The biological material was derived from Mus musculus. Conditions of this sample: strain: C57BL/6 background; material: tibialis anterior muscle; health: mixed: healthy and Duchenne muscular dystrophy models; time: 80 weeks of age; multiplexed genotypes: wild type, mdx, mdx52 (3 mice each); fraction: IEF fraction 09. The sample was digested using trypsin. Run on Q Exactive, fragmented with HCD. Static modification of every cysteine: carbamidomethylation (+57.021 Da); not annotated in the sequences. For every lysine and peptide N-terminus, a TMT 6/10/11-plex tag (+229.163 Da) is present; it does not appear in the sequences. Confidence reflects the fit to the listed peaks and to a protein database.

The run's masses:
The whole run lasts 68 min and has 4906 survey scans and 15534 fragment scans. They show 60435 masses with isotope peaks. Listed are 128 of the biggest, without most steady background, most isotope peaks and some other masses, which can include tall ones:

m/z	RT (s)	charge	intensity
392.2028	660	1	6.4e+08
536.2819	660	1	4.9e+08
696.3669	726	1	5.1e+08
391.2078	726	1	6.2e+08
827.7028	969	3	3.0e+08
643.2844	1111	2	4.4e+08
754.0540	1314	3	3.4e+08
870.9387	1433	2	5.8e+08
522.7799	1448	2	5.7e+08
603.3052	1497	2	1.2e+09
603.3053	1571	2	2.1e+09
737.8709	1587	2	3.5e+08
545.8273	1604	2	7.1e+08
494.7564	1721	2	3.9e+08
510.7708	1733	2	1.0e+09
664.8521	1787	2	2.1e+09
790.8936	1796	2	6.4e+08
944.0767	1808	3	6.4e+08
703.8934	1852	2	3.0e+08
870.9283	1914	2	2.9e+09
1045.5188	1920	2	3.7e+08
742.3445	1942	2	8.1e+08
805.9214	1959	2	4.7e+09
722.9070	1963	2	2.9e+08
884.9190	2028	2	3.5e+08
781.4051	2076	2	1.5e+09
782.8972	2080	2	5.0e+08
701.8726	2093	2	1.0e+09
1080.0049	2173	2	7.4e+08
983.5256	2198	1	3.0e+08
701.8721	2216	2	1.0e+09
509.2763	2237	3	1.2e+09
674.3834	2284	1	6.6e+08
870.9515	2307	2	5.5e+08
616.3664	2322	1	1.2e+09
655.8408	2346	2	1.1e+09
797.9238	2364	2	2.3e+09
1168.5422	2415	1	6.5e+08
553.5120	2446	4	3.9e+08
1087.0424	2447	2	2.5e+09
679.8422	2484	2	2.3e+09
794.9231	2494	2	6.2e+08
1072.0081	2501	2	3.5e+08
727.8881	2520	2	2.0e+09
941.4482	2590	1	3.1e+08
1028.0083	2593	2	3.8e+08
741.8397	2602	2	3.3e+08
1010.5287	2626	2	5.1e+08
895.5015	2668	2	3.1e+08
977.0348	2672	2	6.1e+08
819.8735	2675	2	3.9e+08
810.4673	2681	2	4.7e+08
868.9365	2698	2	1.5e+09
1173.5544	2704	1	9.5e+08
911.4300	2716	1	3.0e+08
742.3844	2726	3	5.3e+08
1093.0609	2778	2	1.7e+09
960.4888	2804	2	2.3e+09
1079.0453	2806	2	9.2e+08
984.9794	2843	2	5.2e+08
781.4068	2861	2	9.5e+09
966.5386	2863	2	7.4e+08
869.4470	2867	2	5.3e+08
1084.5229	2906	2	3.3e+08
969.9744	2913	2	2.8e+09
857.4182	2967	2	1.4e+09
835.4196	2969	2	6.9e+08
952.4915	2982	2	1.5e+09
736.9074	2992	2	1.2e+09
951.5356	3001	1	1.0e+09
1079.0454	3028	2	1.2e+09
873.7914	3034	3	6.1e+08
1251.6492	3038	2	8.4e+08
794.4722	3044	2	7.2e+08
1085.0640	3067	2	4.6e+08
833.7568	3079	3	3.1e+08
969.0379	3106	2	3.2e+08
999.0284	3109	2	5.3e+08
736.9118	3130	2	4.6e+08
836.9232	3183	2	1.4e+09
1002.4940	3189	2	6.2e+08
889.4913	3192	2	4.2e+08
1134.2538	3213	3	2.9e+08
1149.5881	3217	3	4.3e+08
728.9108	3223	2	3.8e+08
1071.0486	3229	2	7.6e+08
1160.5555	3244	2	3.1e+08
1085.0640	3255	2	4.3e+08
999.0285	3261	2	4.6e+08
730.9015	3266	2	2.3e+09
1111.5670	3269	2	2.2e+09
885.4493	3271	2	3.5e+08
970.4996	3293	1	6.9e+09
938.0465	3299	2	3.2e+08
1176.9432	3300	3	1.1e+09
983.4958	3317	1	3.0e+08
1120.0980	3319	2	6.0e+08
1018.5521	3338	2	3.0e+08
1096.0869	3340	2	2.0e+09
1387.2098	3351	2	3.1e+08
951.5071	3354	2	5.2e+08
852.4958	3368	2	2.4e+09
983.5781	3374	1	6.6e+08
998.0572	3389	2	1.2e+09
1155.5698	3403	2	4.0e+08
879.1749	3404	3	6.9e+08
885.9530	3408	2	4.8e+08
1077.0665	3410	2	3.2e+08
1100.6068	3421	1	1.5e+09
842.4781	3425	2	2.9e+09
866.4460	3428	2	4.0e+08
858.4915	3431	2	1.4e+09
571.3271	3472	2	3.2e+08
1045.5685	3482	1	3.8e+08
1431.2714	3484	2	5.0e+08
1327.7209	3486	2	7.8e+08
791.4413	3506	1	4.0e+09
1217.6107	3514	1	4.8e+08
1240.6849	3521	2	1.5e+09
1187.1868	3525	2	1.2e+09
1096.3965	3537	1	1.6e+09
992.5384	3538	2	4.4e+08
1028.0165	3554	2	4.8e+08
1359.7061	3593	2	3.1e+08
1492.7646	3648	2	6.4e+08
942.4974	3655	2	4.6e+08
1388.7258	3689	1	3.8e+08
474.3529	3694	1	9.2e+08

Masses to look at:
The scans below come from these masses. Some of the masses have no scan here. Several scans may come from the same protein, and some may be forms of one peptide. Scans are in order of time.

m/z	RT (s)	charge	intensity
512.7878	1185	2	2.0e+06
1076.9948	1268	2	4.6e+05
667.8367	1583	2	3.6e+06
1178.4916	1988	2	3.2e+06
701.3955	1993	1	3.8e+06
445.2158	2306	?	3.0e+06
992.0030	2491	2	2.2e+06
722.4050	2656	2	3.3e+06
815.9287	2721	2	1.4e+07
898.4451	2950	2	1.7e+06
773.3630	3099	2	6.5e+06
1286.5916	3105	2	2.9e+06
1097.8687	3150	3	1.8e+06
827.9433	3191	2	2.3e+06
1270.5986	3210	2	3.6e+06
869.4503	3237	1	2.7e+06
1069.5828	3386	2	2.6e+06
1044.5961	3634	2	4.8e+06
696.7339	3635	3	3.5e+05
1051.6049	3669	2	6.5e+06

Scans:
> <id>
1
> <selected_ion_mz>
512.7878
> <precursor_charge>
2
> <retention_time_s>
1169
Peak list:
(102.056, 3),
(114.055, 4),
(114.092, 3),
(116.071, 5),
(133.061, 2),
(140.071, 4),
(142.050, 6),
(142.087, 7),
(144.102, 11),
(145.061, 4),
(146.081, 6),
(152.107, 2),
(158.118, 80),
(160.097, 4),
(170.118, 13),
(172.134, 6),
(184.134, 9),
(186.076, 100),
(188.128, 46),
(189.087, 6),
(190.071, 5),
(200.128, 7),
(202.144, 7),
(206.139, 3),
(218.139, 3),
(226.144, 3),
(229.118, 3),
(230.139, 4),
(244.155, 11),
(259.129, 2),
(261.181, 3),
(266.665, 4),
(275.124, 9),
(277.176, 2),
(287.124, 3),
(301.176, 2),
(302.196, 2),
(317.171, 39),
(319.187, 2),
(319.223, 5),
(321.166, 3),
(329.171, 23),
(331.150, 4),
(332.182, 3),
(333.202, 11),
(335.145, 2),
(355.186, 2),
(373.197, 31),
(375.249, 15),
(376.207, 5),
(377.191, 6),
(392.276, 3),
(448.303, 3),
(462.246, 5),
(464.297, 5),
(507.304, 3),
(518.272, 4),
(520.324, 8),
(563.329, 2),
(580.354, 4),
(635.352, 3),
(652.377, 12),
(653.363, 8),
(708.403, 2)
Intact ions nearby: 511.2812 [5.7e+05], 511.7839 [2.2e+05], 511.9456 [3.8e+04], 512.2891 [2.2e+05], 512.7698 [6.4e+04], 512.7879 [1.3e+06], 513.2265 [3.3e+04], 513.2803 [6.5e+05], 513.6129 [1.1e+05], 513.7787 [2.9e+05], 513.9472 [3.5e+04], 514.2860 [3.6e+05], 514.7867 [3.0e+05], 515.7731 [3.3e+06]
Identified fragments: no ion series assigned
Call: none found

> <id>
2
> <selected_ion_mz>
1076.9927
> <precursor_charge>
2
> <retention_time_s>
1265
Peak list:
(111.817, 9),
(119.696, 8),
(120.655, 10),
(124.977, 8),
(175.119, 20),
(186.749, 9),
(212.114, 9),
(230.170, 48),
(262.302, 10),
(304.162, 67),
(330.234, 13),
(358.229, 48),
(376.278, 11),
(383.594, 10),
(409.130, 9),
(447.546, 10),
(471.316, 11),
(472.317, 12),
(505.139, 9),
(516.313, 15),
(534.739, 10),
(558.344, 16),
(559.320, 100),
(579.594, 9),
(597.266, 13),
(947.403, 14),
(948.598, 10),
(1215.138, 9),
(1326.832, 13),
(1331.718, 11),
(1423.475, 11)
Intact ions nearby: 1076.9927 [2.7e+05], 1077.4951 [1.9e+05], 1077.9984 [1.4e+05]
Identified fragments:
y1+	175.119
y2+	304.162
y8+	947.403
b1+	358.229
b2+	471.316
b3+	558.344
a1+	330.234
cleaved tag	230.170
Call: QLSSSSGNTDAQAEEDER
Reliability: very likely

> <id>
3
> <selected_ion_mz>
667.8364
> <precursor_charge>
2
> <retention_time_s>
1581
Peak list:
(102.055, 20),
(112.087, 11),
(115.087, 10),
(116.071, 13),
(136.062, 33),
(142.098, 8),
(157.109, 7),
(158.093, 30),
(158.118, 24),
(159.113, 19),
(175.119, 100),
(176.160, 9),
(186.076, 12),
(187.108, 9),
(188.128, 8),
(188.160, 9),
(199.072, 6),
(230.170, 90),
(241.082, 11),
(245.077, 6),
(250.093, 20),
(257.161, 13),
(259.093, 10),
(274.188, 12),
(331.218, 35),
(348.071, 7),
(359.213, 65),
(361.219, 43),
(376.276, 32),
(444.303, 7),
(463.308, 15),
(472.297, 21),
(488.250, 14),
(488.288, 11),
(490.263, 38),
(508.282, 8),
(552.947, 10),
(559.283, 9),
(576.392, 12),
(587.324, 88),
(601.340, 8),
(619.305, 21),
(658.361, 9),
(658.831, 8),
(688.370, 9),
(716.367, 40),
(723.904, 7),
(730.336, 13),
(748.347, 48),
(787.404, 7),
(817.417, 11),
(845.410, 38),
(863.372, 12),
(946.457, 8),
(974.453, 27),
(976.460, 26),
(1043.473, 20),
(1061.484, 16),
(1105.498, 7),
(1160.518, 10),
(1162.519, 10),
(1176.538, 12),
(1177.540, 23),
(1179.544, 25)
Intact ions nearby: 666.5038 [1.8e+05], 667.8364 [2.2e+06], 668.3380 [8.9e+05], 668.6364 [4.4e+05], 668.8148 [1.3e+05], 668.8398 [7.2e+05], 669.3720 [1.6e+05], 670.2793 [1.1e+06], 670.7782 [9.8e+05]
Identified fragments:
y1+	175.119
y2+	274.188
y3+	361.219
y4+	490.263
y5+	619.305
y6+	748.347
y7+	863.372
y8+	976.460
b1+	359.213
b2+	472.297
b3+	587.324
b4+	716.367
b5+	845.410
b6+	974.453
b7+	1061.484
y1-H2O+	157.109
y1-NH3+	158.093
y2-NH3+	257.161
y6-H2O+	730.336
b7-H2O+	1043.473
a1+	331.218
a2+	444.303
a4+	688.370
a5+	817.417
a6+	946.457
p-H2O++	658.831
int. SV-CO	159.113
int. SV	187.108
int. EE-H2O	241.082
int. DE	245.077
int. EE	259.093
immonium E	102.055
immonium R-NH3	112.087
cleaved tag	230.170
Call: ELDEEESVR
Reliability: near certain

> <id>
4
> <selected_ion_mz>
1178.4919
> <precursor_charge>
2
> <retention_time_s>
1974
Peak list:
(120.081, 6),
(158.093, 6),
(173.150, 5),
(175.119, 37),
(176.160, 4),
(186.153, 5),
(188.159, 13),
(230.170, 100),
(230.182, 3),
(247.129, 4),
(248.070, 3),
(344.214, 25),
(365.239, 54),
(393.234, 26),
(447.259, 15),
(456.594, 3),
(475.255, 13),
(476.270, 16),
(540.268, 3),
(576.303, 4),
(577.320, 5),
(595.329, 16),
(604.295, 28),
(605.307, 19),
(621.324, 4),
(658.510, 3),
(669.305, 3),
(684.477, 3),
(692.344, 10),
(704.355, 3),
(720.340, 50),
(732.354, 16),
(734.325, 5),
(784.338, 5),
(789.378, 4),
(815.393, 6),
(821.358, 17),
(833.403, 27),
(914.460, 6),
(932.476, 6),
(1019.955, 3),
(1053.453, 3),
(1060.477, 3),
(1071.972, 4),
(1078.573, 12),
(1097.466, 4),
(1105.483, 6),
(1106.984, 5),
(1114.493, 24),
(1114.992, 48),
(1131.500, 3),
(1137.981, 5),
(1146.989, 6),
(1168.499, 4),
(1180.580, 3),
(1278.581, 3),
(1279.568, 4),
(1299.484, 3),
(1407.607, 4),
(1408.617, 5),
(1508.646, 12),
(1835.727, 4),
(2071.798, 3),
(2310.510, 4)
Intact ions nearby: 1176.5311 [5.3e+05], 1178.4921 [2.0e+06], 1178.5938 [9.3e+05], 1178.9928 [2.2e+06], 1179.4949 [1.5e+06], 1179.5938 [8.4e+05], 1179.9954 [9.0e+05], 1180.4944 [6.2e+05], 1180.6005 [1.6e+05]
Identified fragments:
y1+	175.119
y6+	734.325
y7+	821.358
y9+	1097.466
y10+	1168.499
b1+	393.234
b2+	540.268
b3+	669.305
b4+	784.338
y1-NH3+	158.093
y12-H2O+	1407.607
y13-CH4SO+	1508.646
b2-CH4SO+	476.270
b4-CH4SO+	720.340
a1+	365.239
immonium F	120.081
cleaved tag	230.170
y12-H2O+ isotope	1408.617
Call: YM(ox)EDM(ox)EQAFESCQAAER
Reliability: near certain

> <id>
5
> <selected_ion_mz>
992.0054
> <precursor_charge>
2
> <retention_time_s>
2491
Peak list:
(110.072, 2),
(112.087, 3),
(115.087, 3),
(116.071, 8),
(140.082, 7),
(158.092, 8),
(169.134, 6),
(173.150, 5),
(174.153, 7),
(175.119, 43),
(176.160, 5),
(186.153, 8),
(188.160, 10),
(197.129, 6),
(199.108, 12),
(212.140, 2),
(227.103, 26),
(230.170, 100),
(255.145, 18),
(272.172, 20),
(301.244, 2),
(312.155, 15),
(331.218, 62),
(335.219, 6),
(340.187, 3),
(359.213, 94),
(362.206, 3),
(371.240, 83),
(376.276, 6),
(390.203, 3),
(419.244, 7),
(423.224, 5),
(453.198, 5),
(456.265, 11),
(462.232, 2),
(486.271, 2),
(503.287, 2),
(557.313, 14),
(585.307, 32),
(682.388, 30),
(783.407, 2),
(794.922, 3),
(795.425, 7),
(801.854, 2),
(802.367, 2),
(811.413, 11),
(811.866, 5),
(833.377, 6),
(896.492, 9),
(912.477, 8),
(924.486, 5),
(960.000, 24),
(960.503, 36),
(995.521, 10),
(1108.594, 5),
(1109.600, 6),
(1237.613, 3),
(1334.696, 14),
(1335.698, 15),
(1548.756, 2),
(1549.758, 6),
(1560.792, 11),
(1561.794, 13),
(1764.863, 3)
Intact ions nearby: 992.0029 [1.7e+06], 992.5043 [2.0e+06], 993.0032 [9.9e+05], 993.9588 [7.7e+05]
Identified fragments:
y1+	175.119
y2+	272.172
y3+	371.240
y4+	486.271
y6+	682.388
y8+	912.477
b1+	359.213
b2+	456.265
b3+	585.307
b6+	924.486
y1-NH3+	158.092
y2-NH3+	255.145
y9-CH4SO+	995.521
y10-CH4SO+	1108.594
y12-CH4SO+	1334.696
y14-CH4SO+	1560.792
b9-CH4SO+	1237.613
b12-CH4SO+	1548.756
a1+	331.218
a3+	557.313
a6+	896.492
p-CH4SO++	960.000
int. PV-CO	169.134
int. PV	197.129
int. PE-CO	199.108
int. PE	227.103
int. PVD	312.155
int. PEI	340.187
int. PEPE	453.198
immonium R-NH3	112.087
cleaved tag	230.170
p-CH4SO++ isotope	960.503
y10-CH4SO+ isotope	1109.600
y12-CH4SO+ isotope	1335.698
y14-CH4SO+ isotope	1561.794
Call: EPEPEIM(ox)TEPVDVPR
Reliability: near certain

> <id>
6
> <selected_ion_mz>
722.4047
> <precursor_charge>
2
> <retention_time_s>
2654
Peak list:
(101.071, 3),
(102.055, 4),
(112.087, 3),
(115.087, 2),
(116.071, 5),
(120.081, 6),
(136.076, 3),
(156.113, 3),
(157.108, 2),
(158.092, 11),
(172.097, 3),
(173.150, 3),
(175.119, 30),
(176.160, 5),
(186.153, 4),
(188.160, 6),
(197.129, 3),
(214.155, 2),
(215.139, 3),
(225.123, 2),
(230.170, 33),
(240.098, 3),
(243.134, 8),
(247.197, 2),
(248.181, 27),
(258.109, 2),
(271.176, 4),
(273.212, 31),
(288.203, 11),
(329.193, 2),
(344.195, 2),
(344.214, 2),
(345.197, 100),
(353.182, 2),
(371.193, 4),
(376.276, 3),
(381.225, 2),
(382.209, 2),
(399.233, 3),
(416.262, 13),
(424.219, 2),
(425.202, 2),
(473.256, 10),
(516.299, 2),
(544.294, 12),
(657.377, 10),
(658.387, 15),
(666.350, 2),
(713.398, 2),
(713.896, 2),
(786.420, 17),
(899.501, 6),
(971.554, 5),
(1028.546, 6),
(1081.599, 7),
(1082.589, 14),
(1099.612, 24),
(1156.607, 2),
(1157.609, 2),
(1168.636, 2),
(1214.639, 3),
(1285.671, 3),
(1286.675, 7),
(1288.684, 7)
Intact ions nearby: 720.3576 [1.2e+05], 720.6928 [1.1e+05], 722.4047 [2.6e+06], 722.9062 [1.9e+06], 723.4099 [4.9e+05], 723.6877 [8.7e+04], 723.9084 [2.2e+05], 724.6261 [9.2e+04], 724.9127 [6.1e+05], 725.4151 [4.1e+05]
Identified fragments:
y1+	175.119
y2+	288.203
y3+	416.262
y5+	658.387
y8+	971.554
y9+	1099.612
b1+	345.197
b2+	473.256
b3+	544.294
b4+	657.377
b5+	786.420
b6+	899.501
b7+	1028.546
b8+	1156.607
y1-H2O+	157.108
y1-NH3+	158.092
y2-NH3+	271.176
y3-NH3+	399.233
y9-H2O+	1081.599
y9-NH3+	1082.589
a3+	516.299
p-H2O++	713.398
p-NH3++	713.896
int. LE-CO	215.139
int. LE-H2O	225.123
int. EQ-H2O	240.098
int. LE	243.134
int. EQ	258.109
int. LEQ-H2O	353.182
int. LEQ	371.193
immonium Q	101.071
immonium E	102.055
immonium R-NH3	112.087
cleaved tag	230.170
b8+ isotope	1157.609
Call: N(deam)QALELEQLR
Reliability: near certain

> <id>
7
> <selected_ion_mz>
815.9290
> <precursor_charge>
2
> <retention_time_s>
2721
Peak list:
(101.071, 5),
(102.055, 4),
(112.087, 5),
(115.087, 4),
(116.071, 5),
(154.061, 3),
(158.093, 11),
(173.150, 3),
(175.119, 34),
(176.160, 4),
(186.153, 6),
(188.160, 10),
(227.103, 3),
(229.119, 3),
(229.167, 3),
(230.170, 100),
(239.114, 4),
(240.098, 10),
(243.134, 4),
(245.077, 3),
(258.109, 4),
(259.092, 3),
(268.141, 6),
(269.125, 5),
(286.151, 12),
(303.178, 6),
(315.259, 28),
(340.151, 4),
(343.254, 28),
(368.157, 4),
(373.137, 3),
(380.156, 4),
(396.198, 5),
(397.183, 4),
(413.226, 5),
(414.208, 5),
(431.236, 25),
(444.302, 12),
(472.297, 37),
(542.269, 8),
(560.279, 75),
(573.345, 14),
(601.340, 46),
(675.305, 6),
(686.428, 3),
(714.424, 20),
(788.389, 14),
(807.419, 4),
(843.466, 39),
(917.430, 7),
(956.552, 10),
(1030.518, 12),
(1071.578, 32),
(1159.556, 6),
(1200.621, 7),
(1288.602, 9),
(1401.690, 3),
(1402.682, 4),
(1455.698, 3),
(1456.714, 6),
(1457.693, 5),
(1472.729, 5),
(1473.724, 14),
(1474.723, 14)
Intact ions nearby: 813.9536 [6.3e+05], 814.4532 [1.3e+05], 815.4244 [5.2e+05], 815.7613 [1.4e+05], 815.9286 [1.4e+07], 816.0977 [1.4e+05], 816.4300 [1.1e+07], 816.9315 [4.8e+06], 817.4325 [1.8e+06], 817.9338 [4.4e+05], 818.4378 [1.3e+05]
Identified fragments:
y1+	175.119
y2+	303.178
y3+	431.236
y4+	560.279
y5+	675.305
y6+	788.389
y7+	917.430
y8+	1030.518
y9+	1159.556
y10+	1288.602
b1+	343.254
b2+	472.297
b3+	601.340
b4+	714.424
b5+	843.466
b6+	956.552
b7+	1071.578
b8+	1200.621
y1-NH3+	158.093
y2-NH3+	286.151
y3-H2O+	413.226
y3-NH3+	414.208
y4-H2O+	542.269
a1+	315.259
a2+	444.302
a3+	573.345
a4+	686.428
p-NH3++	807.419
int. LD	229.119
int. EQ-H2O	240.098
int. EL	243.134
int. DE	245.077
int. EQ	258.109
int. EE	259.092
int. DEQ	373.137
immonium Q	101.071
immonium E	102.055
immonium R-NH3	112.087
cleaved tag	230.170
Call: LEELELDEQQR
Reliability: near certain

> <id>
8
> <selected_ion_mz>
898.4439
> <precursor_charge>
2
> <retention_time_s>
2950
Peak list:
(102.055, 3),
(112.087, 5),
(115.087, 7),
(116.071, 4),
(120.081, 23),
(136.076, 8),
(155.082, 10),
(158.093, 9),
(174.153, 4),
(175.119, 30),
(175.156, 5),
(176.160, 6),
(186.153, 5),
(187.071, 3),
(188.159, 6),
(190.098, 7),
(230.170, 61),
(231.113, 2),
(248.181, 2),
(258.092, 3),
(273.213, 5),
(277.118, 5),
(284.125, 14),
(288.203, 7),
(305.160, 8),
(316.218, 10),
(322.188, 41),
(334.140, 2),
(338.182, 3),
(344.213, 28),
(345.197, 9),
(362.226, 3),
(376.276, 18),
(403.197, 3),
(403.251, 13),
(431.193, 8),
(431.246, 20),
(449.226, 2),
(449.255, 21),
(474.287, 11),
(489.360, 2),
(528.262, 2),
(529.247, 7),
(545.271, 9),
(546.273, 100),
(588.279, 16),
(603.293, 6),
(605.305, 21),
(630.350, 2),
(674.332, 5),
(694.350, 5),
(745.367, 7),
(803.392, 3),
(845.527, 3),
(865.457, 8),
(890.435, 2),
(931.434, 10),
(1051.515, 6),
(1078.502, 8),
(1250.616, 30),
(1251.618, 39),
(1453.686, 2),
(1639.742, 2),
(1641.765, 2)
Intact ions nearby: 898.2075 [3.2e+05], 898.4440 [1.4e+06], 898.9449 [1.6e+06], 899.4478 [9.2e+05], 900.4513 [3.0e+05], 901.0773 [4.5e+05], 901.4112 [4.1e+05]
Identified fragments:
y1+	175.119
y2+	322.188
y5+	605.305
y7+	865.457
y9+	1051.515
y12+	1250.616
b1+	344.213
b2+	431.246
b3+	546.273
b4+	603.293
b5+	674.332
b6+	745.367
b8+	931.434
b9+	1078.502
y1-NH3+	158.093
y2-NH3+	305.160
y5-NH3+	588.279
b3-H2O+	528.262
b3-NH3+	529.247
a1+	316.218
a2+	403.251
int. PG	155.082
int. GE	187.071
int. EF	277.118
int. PGE	284.125
int. GEF	334.140
int. PGEF	431.193
immonium E	102.055
immonium R-NH3	112.087
immonium F	120.081
cleaved tag	230.170
y12+ isotope	1251.618
Call: NSN(deam)GAAGEFLPGEFR
Reliability: near certain

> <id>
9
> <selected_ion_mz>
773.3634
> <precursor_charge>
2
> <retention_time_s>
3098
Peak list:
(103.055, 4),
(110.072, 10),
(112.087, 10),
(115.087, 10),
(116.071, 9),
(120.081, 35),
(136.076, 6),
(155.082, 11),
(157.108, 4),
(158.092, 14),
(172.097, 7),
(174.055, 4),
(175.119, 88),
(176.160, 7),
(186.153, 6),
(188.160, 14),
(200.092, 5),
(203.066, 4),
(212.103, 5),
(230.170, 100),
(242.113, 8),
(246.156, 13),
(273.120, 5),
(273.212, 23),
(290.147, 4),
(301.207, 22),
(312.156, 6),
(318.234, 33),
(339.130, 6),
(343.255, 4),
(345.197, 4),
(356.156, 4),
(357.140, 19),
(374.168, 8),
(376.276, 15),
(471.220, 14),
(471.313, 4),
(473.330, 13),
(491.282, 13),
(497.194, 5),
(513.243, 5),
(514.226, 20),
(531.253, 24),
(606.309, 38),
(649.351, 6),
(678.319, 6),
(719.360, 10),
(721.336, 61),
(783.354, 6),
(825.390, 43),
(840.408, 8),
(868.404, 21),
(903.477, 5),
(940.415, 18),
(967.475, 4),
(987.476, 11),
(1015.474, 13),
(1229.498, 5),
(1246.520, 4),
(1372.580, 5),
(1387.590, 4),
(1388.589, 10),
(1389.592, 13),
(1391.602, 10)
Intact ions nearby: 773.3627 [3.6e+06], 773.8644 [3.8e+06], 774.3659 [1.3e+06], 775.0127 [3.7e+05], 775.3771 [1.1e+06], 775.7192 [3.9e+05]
Identified fragments:
y1+	175.119
y2+	290.147
y5+	531.253
y6+	678.319
y7+	825.390
y8+	940.415
b1+	301.207
b2+	491.282
b3+	606.309
b4+	721.336
b5+	868.404
b6+	1015.474
y1-H2O+	157.108
y1-NH3+	158.092
y2-NH3+	273.120
y5-H2O+	513.243
y5-NH3+	514.226
a1+	273.212
a5+	840.408
a6+	987.476
int. PG	155.082
int. SD	203.066
int. PGS	242.113
int. PGSD	357.140
immonium R-NH3	112.087
immonium F	120.081
cleaved tag	230.170
Call: AW(kyn)DDFFPGSDR
Reliability: very likely

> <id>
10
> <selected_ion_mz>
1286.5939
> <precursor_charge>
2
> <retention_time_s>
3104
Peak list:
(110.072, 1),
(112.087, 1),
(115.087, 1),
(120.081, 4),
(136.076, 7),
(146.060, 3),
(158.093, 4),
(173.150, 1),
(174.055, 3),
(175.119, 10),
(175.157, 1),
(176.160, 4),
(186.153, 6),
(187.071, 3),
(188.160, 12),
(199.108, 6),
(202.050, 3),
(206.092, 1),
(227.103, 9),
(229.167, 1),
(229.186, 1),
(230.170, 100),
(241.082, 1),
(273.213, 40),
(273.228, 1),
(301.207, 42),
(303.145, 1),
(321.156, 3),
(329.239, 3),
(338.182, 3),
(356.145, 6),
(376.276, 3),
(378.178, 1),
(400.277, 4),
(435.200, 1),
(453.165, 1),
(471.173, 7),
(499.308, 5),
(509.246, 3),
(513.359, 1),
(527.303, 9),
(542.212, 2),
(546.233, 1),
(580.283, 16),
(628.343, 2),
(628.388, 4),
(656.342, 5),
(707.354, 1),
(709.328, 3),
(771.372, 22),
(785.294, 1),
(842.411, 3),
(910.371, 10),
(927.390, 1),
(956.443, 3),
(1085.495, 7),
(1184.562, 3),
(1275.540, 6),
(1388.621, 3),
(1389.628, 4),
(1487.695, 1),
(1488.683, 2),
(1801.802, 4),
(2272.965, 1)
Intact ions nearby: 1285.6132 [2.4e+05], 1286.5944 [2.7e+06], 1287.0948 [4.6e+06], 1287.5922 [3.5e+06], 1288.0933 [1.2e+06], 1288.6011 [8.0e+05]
Identified fragments:
y1+	175.119
y2+	338.182
y4+	509.246
y5+	580.283
y6+	709.328
y7+	927.390
y11+	1275.540
y12+	1388.621
y13+	1487.695
y17+	1801.802
b1+	301.207
b3+	527.303
b4+	656.342
b5+	771.372
b6+	842.411
b9+	1085.495
b10+	1184.562
y1-NH3+	158.093
y2-NH3+	321.156
y3-NH3+	435.200
y7-NH3+	910.371
a1+	273.213
a3+	499.308
int. DA	187.071
int. PE-CO	199.108
int. PE	227.103
int. PEE	356.145
int. PEED	471.173
int. PEEDA	542.212
immonium R-NH3	112.087
immonium F	120.081
immonium Y	136.076
cleaved tag	230.170
y12+ isotope	1389.628
Call: APEEDAGGEVLGGSFW(diox)EAGNYR
Reliability: very likely

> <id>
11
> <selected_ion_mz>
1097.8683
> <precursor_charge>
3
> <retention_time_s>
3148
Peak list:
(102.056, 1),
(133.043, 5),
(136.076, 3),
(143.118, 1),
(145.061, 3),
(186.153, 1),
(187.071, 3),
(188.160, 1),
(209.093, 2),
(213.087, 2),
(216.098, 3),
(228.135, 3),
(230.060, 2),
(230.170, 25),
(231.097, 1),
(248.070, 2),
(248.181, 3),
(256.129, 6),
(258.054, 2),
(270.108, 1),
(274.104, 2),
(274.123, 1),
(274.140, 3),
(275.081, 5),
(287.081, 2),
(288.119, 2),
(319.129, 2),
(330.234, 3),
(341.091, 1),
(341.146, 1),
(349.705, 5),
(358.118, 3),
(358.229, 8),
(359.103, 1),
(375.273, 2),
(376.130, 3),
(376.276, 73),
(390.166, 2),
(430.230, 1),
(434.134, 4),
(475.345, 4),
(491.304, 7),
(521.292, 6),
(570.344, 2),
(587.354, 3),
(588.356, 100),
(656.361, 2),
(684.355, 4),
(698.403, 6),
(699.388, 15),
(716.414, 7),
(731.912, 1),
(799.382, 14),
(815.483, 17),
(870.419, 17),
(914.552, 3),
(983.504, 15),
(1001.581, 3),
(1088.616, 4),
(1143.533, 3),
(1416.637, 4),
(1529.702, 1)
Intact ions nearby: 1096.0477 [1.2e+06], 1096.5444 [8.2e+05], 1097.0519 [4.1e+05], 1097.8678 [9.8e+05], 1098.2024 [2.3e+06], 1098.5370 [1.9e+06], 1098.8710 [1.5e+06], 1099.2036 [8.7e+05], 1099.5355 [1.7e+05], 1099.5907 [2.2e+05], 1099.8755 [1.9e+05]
Identified fragments:
y1+	376.276
y2+	491.304
y3+	588.356
y4+	716.414
y5+	815.483
y6+	914.552
y7+	1001.581
y8+	1088.616
b1+	358.229
b2+	521.292
b3+	684.355
b4+	799.382
b5+	870.419
b6+	983.504
b7+	1143.533
b10+	1416.637
b11+	1529.702
y3-H2O+	570.344
y4-H2O+	698.403
y4-NH3+	699.388
y4-H2O++	349.705
a1+	330.234
a3+	656.361
int. SG	145.061
int. DA	187.071
int. PD	213.087
int. NT	216.098
int. VQ	228.135
int. CS-H2O	230.060
int. TE	231.097
int. CS	248.070
int. SSV-H2O	256.129
int. TEG-H2O	270.108
int. SGE	274.104
int. IC	274.123
int. SSV	274.140
int. CN	275.081
int. TEG	288.119
int. QPD	341.146
int. CNT-H2O	358.118
int. CNT	376.130
int. CSGE	434.134
immonium E	102.056
immonium C(cam)	133.043
immonium Y	136.076
cleaved tag	230.170
Call: QYYDAICSGEICNTEGISSVVQPDK
Reliability: near certain

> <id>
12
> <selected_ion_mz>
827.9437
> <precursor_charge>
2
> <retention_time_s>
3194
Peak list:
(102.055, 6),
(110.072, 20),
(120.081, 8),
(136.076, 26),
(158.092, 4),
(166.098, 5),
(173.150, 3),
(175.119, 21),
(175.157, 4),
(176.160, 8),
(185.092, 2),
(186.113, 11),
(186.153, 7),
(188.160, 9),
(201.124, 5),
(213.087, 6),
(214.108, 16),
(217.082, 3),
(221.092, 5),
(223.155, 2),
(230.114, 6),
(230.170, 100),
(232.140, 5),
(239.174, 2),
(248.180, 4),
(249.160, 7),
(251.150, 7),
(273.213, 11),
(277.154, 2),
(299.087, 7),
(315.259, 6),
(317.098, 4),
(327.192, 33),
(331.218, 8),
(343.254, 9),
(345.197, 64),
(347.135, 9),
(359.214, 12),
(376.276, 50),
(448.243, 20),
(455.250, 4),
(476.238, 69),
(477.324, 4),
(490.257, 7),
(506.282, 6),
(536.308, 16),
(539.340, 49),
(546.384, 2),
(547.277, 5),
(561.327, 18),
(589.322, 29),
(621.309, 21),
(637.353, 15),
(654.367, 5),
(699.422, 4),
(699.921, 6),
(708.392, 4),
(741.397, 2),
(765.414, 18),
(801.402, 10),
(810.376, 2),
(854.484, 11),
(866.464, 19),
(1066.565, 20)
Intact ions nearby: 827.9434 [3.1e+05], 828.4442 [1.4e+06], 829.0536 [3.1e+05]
Identified fragments:
y1+	376.276
y2+	539.340
y3+	654.367
y4+	741.397
y5+	854.484
y7+	1066.565
b1+	345.197
b2+	476.238
b3+	589.322
b5+	801.402
a2+	448.243
a3+	561.327
int. PD-CO	185.092
int. LS	201.124
int. PD	213.087
immonium Y	136.076
cleaved tag	230.170
Call: DMIPDLSDYK
Reliability: near certain

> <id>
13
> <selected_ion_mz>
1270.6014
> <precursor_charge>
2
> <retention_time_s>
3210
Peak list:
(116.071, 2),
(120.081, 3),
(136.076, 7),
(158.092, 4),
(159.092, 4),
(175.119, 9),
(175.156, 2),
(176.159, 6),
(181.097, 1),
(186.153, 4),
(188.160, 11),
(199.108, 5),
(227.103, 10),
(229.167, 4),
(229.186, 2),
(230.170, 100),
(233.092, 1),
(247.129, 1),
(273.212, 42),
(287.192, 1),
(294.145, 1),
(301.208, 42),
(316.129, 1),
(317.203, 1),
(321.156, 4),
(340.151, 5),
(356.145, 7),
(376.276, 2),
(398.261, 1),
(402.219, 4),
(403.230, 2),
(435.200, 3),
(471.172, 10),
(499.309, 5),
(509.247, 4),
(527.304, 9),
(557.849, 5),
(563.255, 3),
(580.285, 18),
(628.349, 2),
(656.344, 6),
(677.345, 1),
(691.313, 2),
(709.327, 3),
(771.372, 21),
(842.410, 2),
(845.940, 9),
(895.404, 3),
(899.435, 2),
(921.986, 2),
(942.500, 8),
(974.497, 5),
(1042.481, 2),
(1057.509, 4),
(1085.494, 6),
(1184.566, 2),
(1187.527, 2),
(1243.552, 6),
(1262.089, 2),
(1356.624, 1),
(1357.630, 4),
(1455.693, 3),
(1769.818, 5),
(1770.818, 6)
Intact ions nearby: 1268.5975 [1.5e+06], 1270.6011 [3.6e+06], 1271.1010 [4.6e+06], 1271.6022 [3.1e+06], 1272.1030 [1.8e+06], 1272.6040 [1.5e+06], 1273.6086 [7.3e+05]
Compared with scan 10, this peptide measures about 31.99 Da lighter. Shared peaks include scan 10's b5+, b6+, b9+, b10+, y1+, y4+, y5+ and y6+. Moved by the same mass: that scan's y7+ to 895.404, y11+ to 1243.552, y12+ to 1356.624, y13+ to 1455.693, y17+ to 1769.818.
Identified fragments:
y1+	175.119
y4+	509.247
y5+	580.285
y6+	709.327
y7+	895.404
y8+	1042.481
y11+	1243.552
y12+	1356.624
y13+	1455.693
y17+	1769.818
b1+	301.208
b2+	398.261
b3+	527.304
b4+	656.344
b5+	771.372
b6+	842.410
b7+	899.435
b9+	1085.494
b10+	1184.566
y1-NH3+	158.092
y2-NH3+	321.156
y3-NH3+	435.200
y5-NH3+	563.255
y6-H2O+	691.313
a1+	273.212
a3+	499.309
a4+	628.349
p-NH3++	1262.089
int. PE-CO	199.108
int. PE	227.103
int. WE	316.129
int. PEE	356.145
int. PEED	471.172
immonium F	120.081
immonium Y	136.076
immonium W	159.092
cleaved tag	230.170
y17+ isotope	1770.818
Call: APEEDAGGEVLGGSFWEAGNYR
Reliability: near certain

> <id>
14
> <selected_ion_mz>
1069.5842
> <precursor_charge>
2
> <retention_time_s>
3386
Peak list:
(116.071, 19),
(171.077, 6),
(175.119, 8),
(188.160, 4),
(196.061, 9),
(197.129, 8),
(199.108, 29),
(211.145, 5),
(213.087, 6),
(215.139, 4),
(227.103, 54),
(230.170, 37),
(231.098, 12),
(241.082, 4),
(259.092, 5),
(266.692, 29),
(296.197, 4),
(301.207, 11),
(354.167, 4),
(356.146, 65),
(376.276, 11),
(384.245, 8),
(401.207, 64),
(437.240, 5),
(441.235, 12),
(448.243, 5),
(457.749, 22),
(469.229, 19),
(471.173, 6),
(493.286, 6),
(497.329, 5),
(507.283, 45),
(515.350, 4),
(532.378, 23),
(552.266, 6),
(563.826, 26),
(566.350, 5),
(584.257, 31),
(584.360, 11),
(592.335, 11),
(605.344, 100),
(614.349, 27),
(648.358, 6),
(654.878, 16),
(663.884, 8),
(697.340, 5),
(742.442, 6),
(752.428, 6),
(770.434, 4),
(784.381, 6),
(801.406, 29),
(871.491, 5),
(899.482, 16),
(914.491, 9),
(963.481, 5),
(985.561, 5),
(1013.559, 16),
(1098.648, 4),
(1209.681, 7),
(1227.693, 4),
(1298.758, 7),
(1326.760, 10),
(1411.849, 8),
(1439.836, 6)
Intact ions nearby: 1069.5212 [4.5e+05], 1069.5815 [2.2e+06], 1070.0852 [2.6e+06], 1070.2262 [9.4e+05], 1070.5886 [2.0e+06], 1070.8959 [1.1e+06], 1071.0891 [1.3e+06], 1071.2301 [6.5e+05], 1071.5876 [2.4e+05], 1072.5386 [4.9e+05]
Identified fragments:
y1+	116.071
y2+	231.098
b5+	801.406
b6+	914.491
b7+	1013.559
b8++	563.826
b9+	1227.693
b9++	614.349
b10+	1326.760
b10++	663.884
b11+	1439.836
y2-H2O+	213.087
y5-H2O+	584.257
b5-NH3+	784.381
b9-H2O+	1209.681
b9-H2O++	605.344
b10-H2O++	654.878
a7+	985.561
a10+	1298.758
a11+	1411.849
int. PEE	356.146
int. IPEE	469.229
cleaved tag	230.170
Call: RGNEDIVITVIPEEIDP
Reliability: near certain

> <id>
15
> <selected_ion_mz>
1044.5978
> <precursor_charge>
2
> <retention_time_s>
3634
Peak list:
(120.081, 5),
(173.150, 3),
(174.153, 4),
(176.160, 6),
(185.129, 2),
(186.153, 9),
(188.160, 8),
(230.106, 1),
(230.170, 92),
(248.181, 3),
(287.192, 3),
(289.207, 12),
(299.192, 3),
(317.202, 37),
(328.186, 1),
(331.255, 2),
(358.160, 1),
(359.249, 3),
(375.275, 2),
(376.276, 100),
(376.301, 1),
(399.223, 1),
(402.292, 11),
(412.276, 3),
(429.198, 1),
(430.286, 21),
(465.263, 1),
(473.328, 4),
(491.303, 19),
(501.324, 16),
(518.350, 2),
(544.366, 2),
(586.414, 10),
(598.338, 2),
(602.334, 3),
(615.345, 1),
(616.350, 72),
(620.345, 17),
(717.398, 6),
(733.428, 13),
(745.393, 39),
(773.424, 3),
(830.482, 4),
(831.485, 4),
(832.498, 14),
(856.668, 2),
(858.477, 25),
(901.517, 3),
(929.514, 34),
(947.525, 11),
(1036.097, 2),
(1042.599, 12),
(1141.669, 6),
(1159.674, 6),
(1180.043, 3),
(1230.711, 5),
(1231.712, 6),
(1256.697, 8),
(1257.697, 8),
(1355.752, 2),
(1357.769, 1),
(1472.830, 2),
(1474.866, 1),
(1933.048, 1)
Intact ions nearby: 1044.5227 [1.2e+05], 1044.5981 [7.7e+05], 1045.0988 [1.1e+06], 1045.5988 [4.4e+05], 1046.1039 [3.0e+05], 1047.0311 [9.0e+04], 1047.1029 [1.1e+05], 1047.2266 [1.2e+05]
Identified fragments:
y1+	376.276
y2+	491.303
y3+	620.345
y4+	733.428
y5+	832.498
y6+	947.525
y8+	1159.674
y9+	1230.711
y11+	1472.830
b1+	317.202
b2+	430.286
b3+	501.324
b4+	616.350
b5+	745.393
b6+	858.477
b7+	929.514
b8+	1042.599
b9+	1141.669
b10+	1256.697
b11+	1355.752
y1-NH3+	359.249
y3-H2O+	602.334
b2-H2O+	412.276
b4-H2O+	598.338
a1+	289.207
a2+	402.292
a3+	473.328
a5+	717.398
a6+	830.482
a7+	901.517
int. LA	185.129
int. LVD	328.186
int. DEL	358.160
int. ALVD	399.223
int. LADE	429.198
cleaved tag	230.170
a6+ isotope	831.485
y9+ isotope	1231.712
b10+ isotope	1257.697
Call: SLADELALVDVLEDK
Reliability: near certain

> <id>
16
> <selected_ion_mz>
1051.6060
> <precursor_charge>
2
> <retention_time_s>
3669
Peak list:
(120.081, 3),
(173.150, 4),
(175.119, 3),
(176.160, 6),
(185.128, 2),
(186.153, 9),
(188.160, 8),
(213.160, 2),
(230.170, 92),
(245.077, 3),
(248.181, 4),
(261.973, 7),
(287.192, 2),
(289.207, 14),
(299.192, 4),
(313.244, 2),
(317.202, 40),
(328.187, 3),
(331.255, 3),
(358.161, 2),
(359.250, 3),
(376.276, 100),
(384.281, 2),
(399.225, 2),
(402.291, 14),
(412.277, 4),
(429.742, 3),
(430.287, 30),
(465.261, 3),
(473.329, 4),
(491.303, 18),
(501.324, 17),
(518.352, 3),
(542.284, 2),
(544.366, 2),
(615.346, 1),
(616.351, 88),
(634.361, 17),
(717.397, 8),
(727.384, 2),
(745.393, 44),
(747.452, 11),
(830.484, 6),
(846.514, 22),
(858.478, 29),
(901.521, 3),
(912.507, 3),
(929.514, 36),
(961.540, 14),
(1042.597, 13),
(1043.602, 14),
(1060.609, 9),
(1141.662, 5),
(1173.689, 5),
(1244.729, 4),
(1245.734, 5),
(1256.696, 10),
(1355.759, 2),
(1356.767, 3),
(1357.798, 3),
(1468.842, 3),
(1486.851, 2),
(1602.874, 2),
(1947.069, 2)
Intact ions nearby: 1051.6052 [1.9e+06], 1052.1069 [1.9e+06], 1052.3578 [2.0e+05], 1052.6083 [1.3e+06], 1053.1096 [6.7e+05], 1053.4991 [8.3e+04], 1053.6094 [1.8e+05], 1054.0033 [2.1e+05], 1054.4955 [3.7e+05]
Compared with scan 15, the neutral mass is about 14.02 Da heavier. The peaks in common include scan 15's b6+, b7+, b8+, b9+, b10+, b11+, y1+ and y2+. Shifted by that mass: scan 15's y3+ to 634.361, y4+ to 747.452, y5+ to 846.514, y6+ to 961.540, y8+ to 1173.689.
Identified fragments:
y1+	376.276
y2+	491.303
y3+	634.361
y4+	747.452
y5+	846.514
y6+	961.540
y7+	1060.609
y8+	1173.689
y9+	1244.729
y11+	1486.851
b1+	317.202
b2+	430.287
b3+	501.324
b4+	616.351
b5+	745.393
b6+	858.478
b7+	929.514
b8+	1042.597
b9+	1141.662
b10+	1256.696
b11+	1355.759
b12+	1468.842
y1-NH3+	359.250
b2-H2O+	412.277
b5-H2O+	727.384
a1+	289.207
a2+	402.291
a3+	473.329
a5+	717.397
a6+	830.484
a7+	901.521
int. LA	185.128
int. LV	213.160
int. DE	245.077
int. LVD	328.187
int. DEL	358.161
int. ALVD	399.225
cleaved tag	230.170
b8+ isotope	1043.602
y9+ isotope	1245.734
b11+ isotope	1356.767
Call: SLADELALVDVLE(me)DK
Reliability: very likely

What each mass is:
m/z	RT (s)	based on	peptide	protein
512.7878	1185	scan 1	unassigned	-
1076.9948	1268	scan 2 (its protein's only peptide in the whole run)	QLSSSSGNTDAQAEEDER	Clip1 (rests on one peptide)
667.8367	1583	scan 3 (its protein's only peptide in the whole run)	ELDEEESVR	Kifbp (rests on one peptide)
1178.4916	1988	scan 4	YM(ox)EDM(ox)EQAFESCQAAER	Pacsin3
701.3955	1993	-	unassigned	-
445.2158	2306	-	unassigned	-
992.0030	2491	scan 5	EPEPEIM(ox)TEPVDVPR	Ankrd1
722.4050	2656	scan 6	N(deam)QALELEQLR	Synm
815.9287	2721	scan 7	LEELELDEQQR	Map2k1
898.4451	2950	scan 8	NSN(deam)GAAGEFLPGEFR	Ankrd1
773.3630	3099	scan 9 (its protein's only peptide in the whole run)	AW(kyn)DDFFPGSDR	Arl6ip5 (rests on one peptide)
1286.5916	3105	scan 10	APEEDAGGEVLGGSFW(diox)EAGNYR	Pacsin3
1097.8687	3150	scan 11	QYYDAICSGEICNTEGISSVVQPDK	Tmod4
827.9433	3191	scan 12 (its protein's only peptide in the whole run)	DMIPDLSDYK	Opa1 (rests on one peptide)
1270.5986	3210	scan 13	APEEDAGGEVLGGSFWEAGNYR	Pacsin3
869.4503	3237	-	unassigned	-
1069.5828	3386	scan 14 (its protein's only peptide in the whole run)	RGNEDIVITVIPEEIDP	Htra1 (rests on one peptide)
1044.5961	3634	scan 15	SLADELALVDVLEDK	Ldhb
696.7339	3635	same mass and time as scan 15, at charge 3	SLADELALVDVLEDK	Ldhb
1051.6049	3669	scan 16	SLADELALVDVLE(me)DK	Ldhb

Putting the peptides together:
- Scans 4, 10 and 13: 2 peptides of Protein kinase C and casein kinase II substrate protein 3 (Pacsin3, Q99JB8). These scans cover residues 2-23 and 220-236 of its 424 residues.
- Scans 5 and 8: 2 peptides of Ankyrin repeat domain-containing protein 1 (Ankrd1, Q9CR42). These scans cover residues 15-29 and 109-123 of its 319 residues.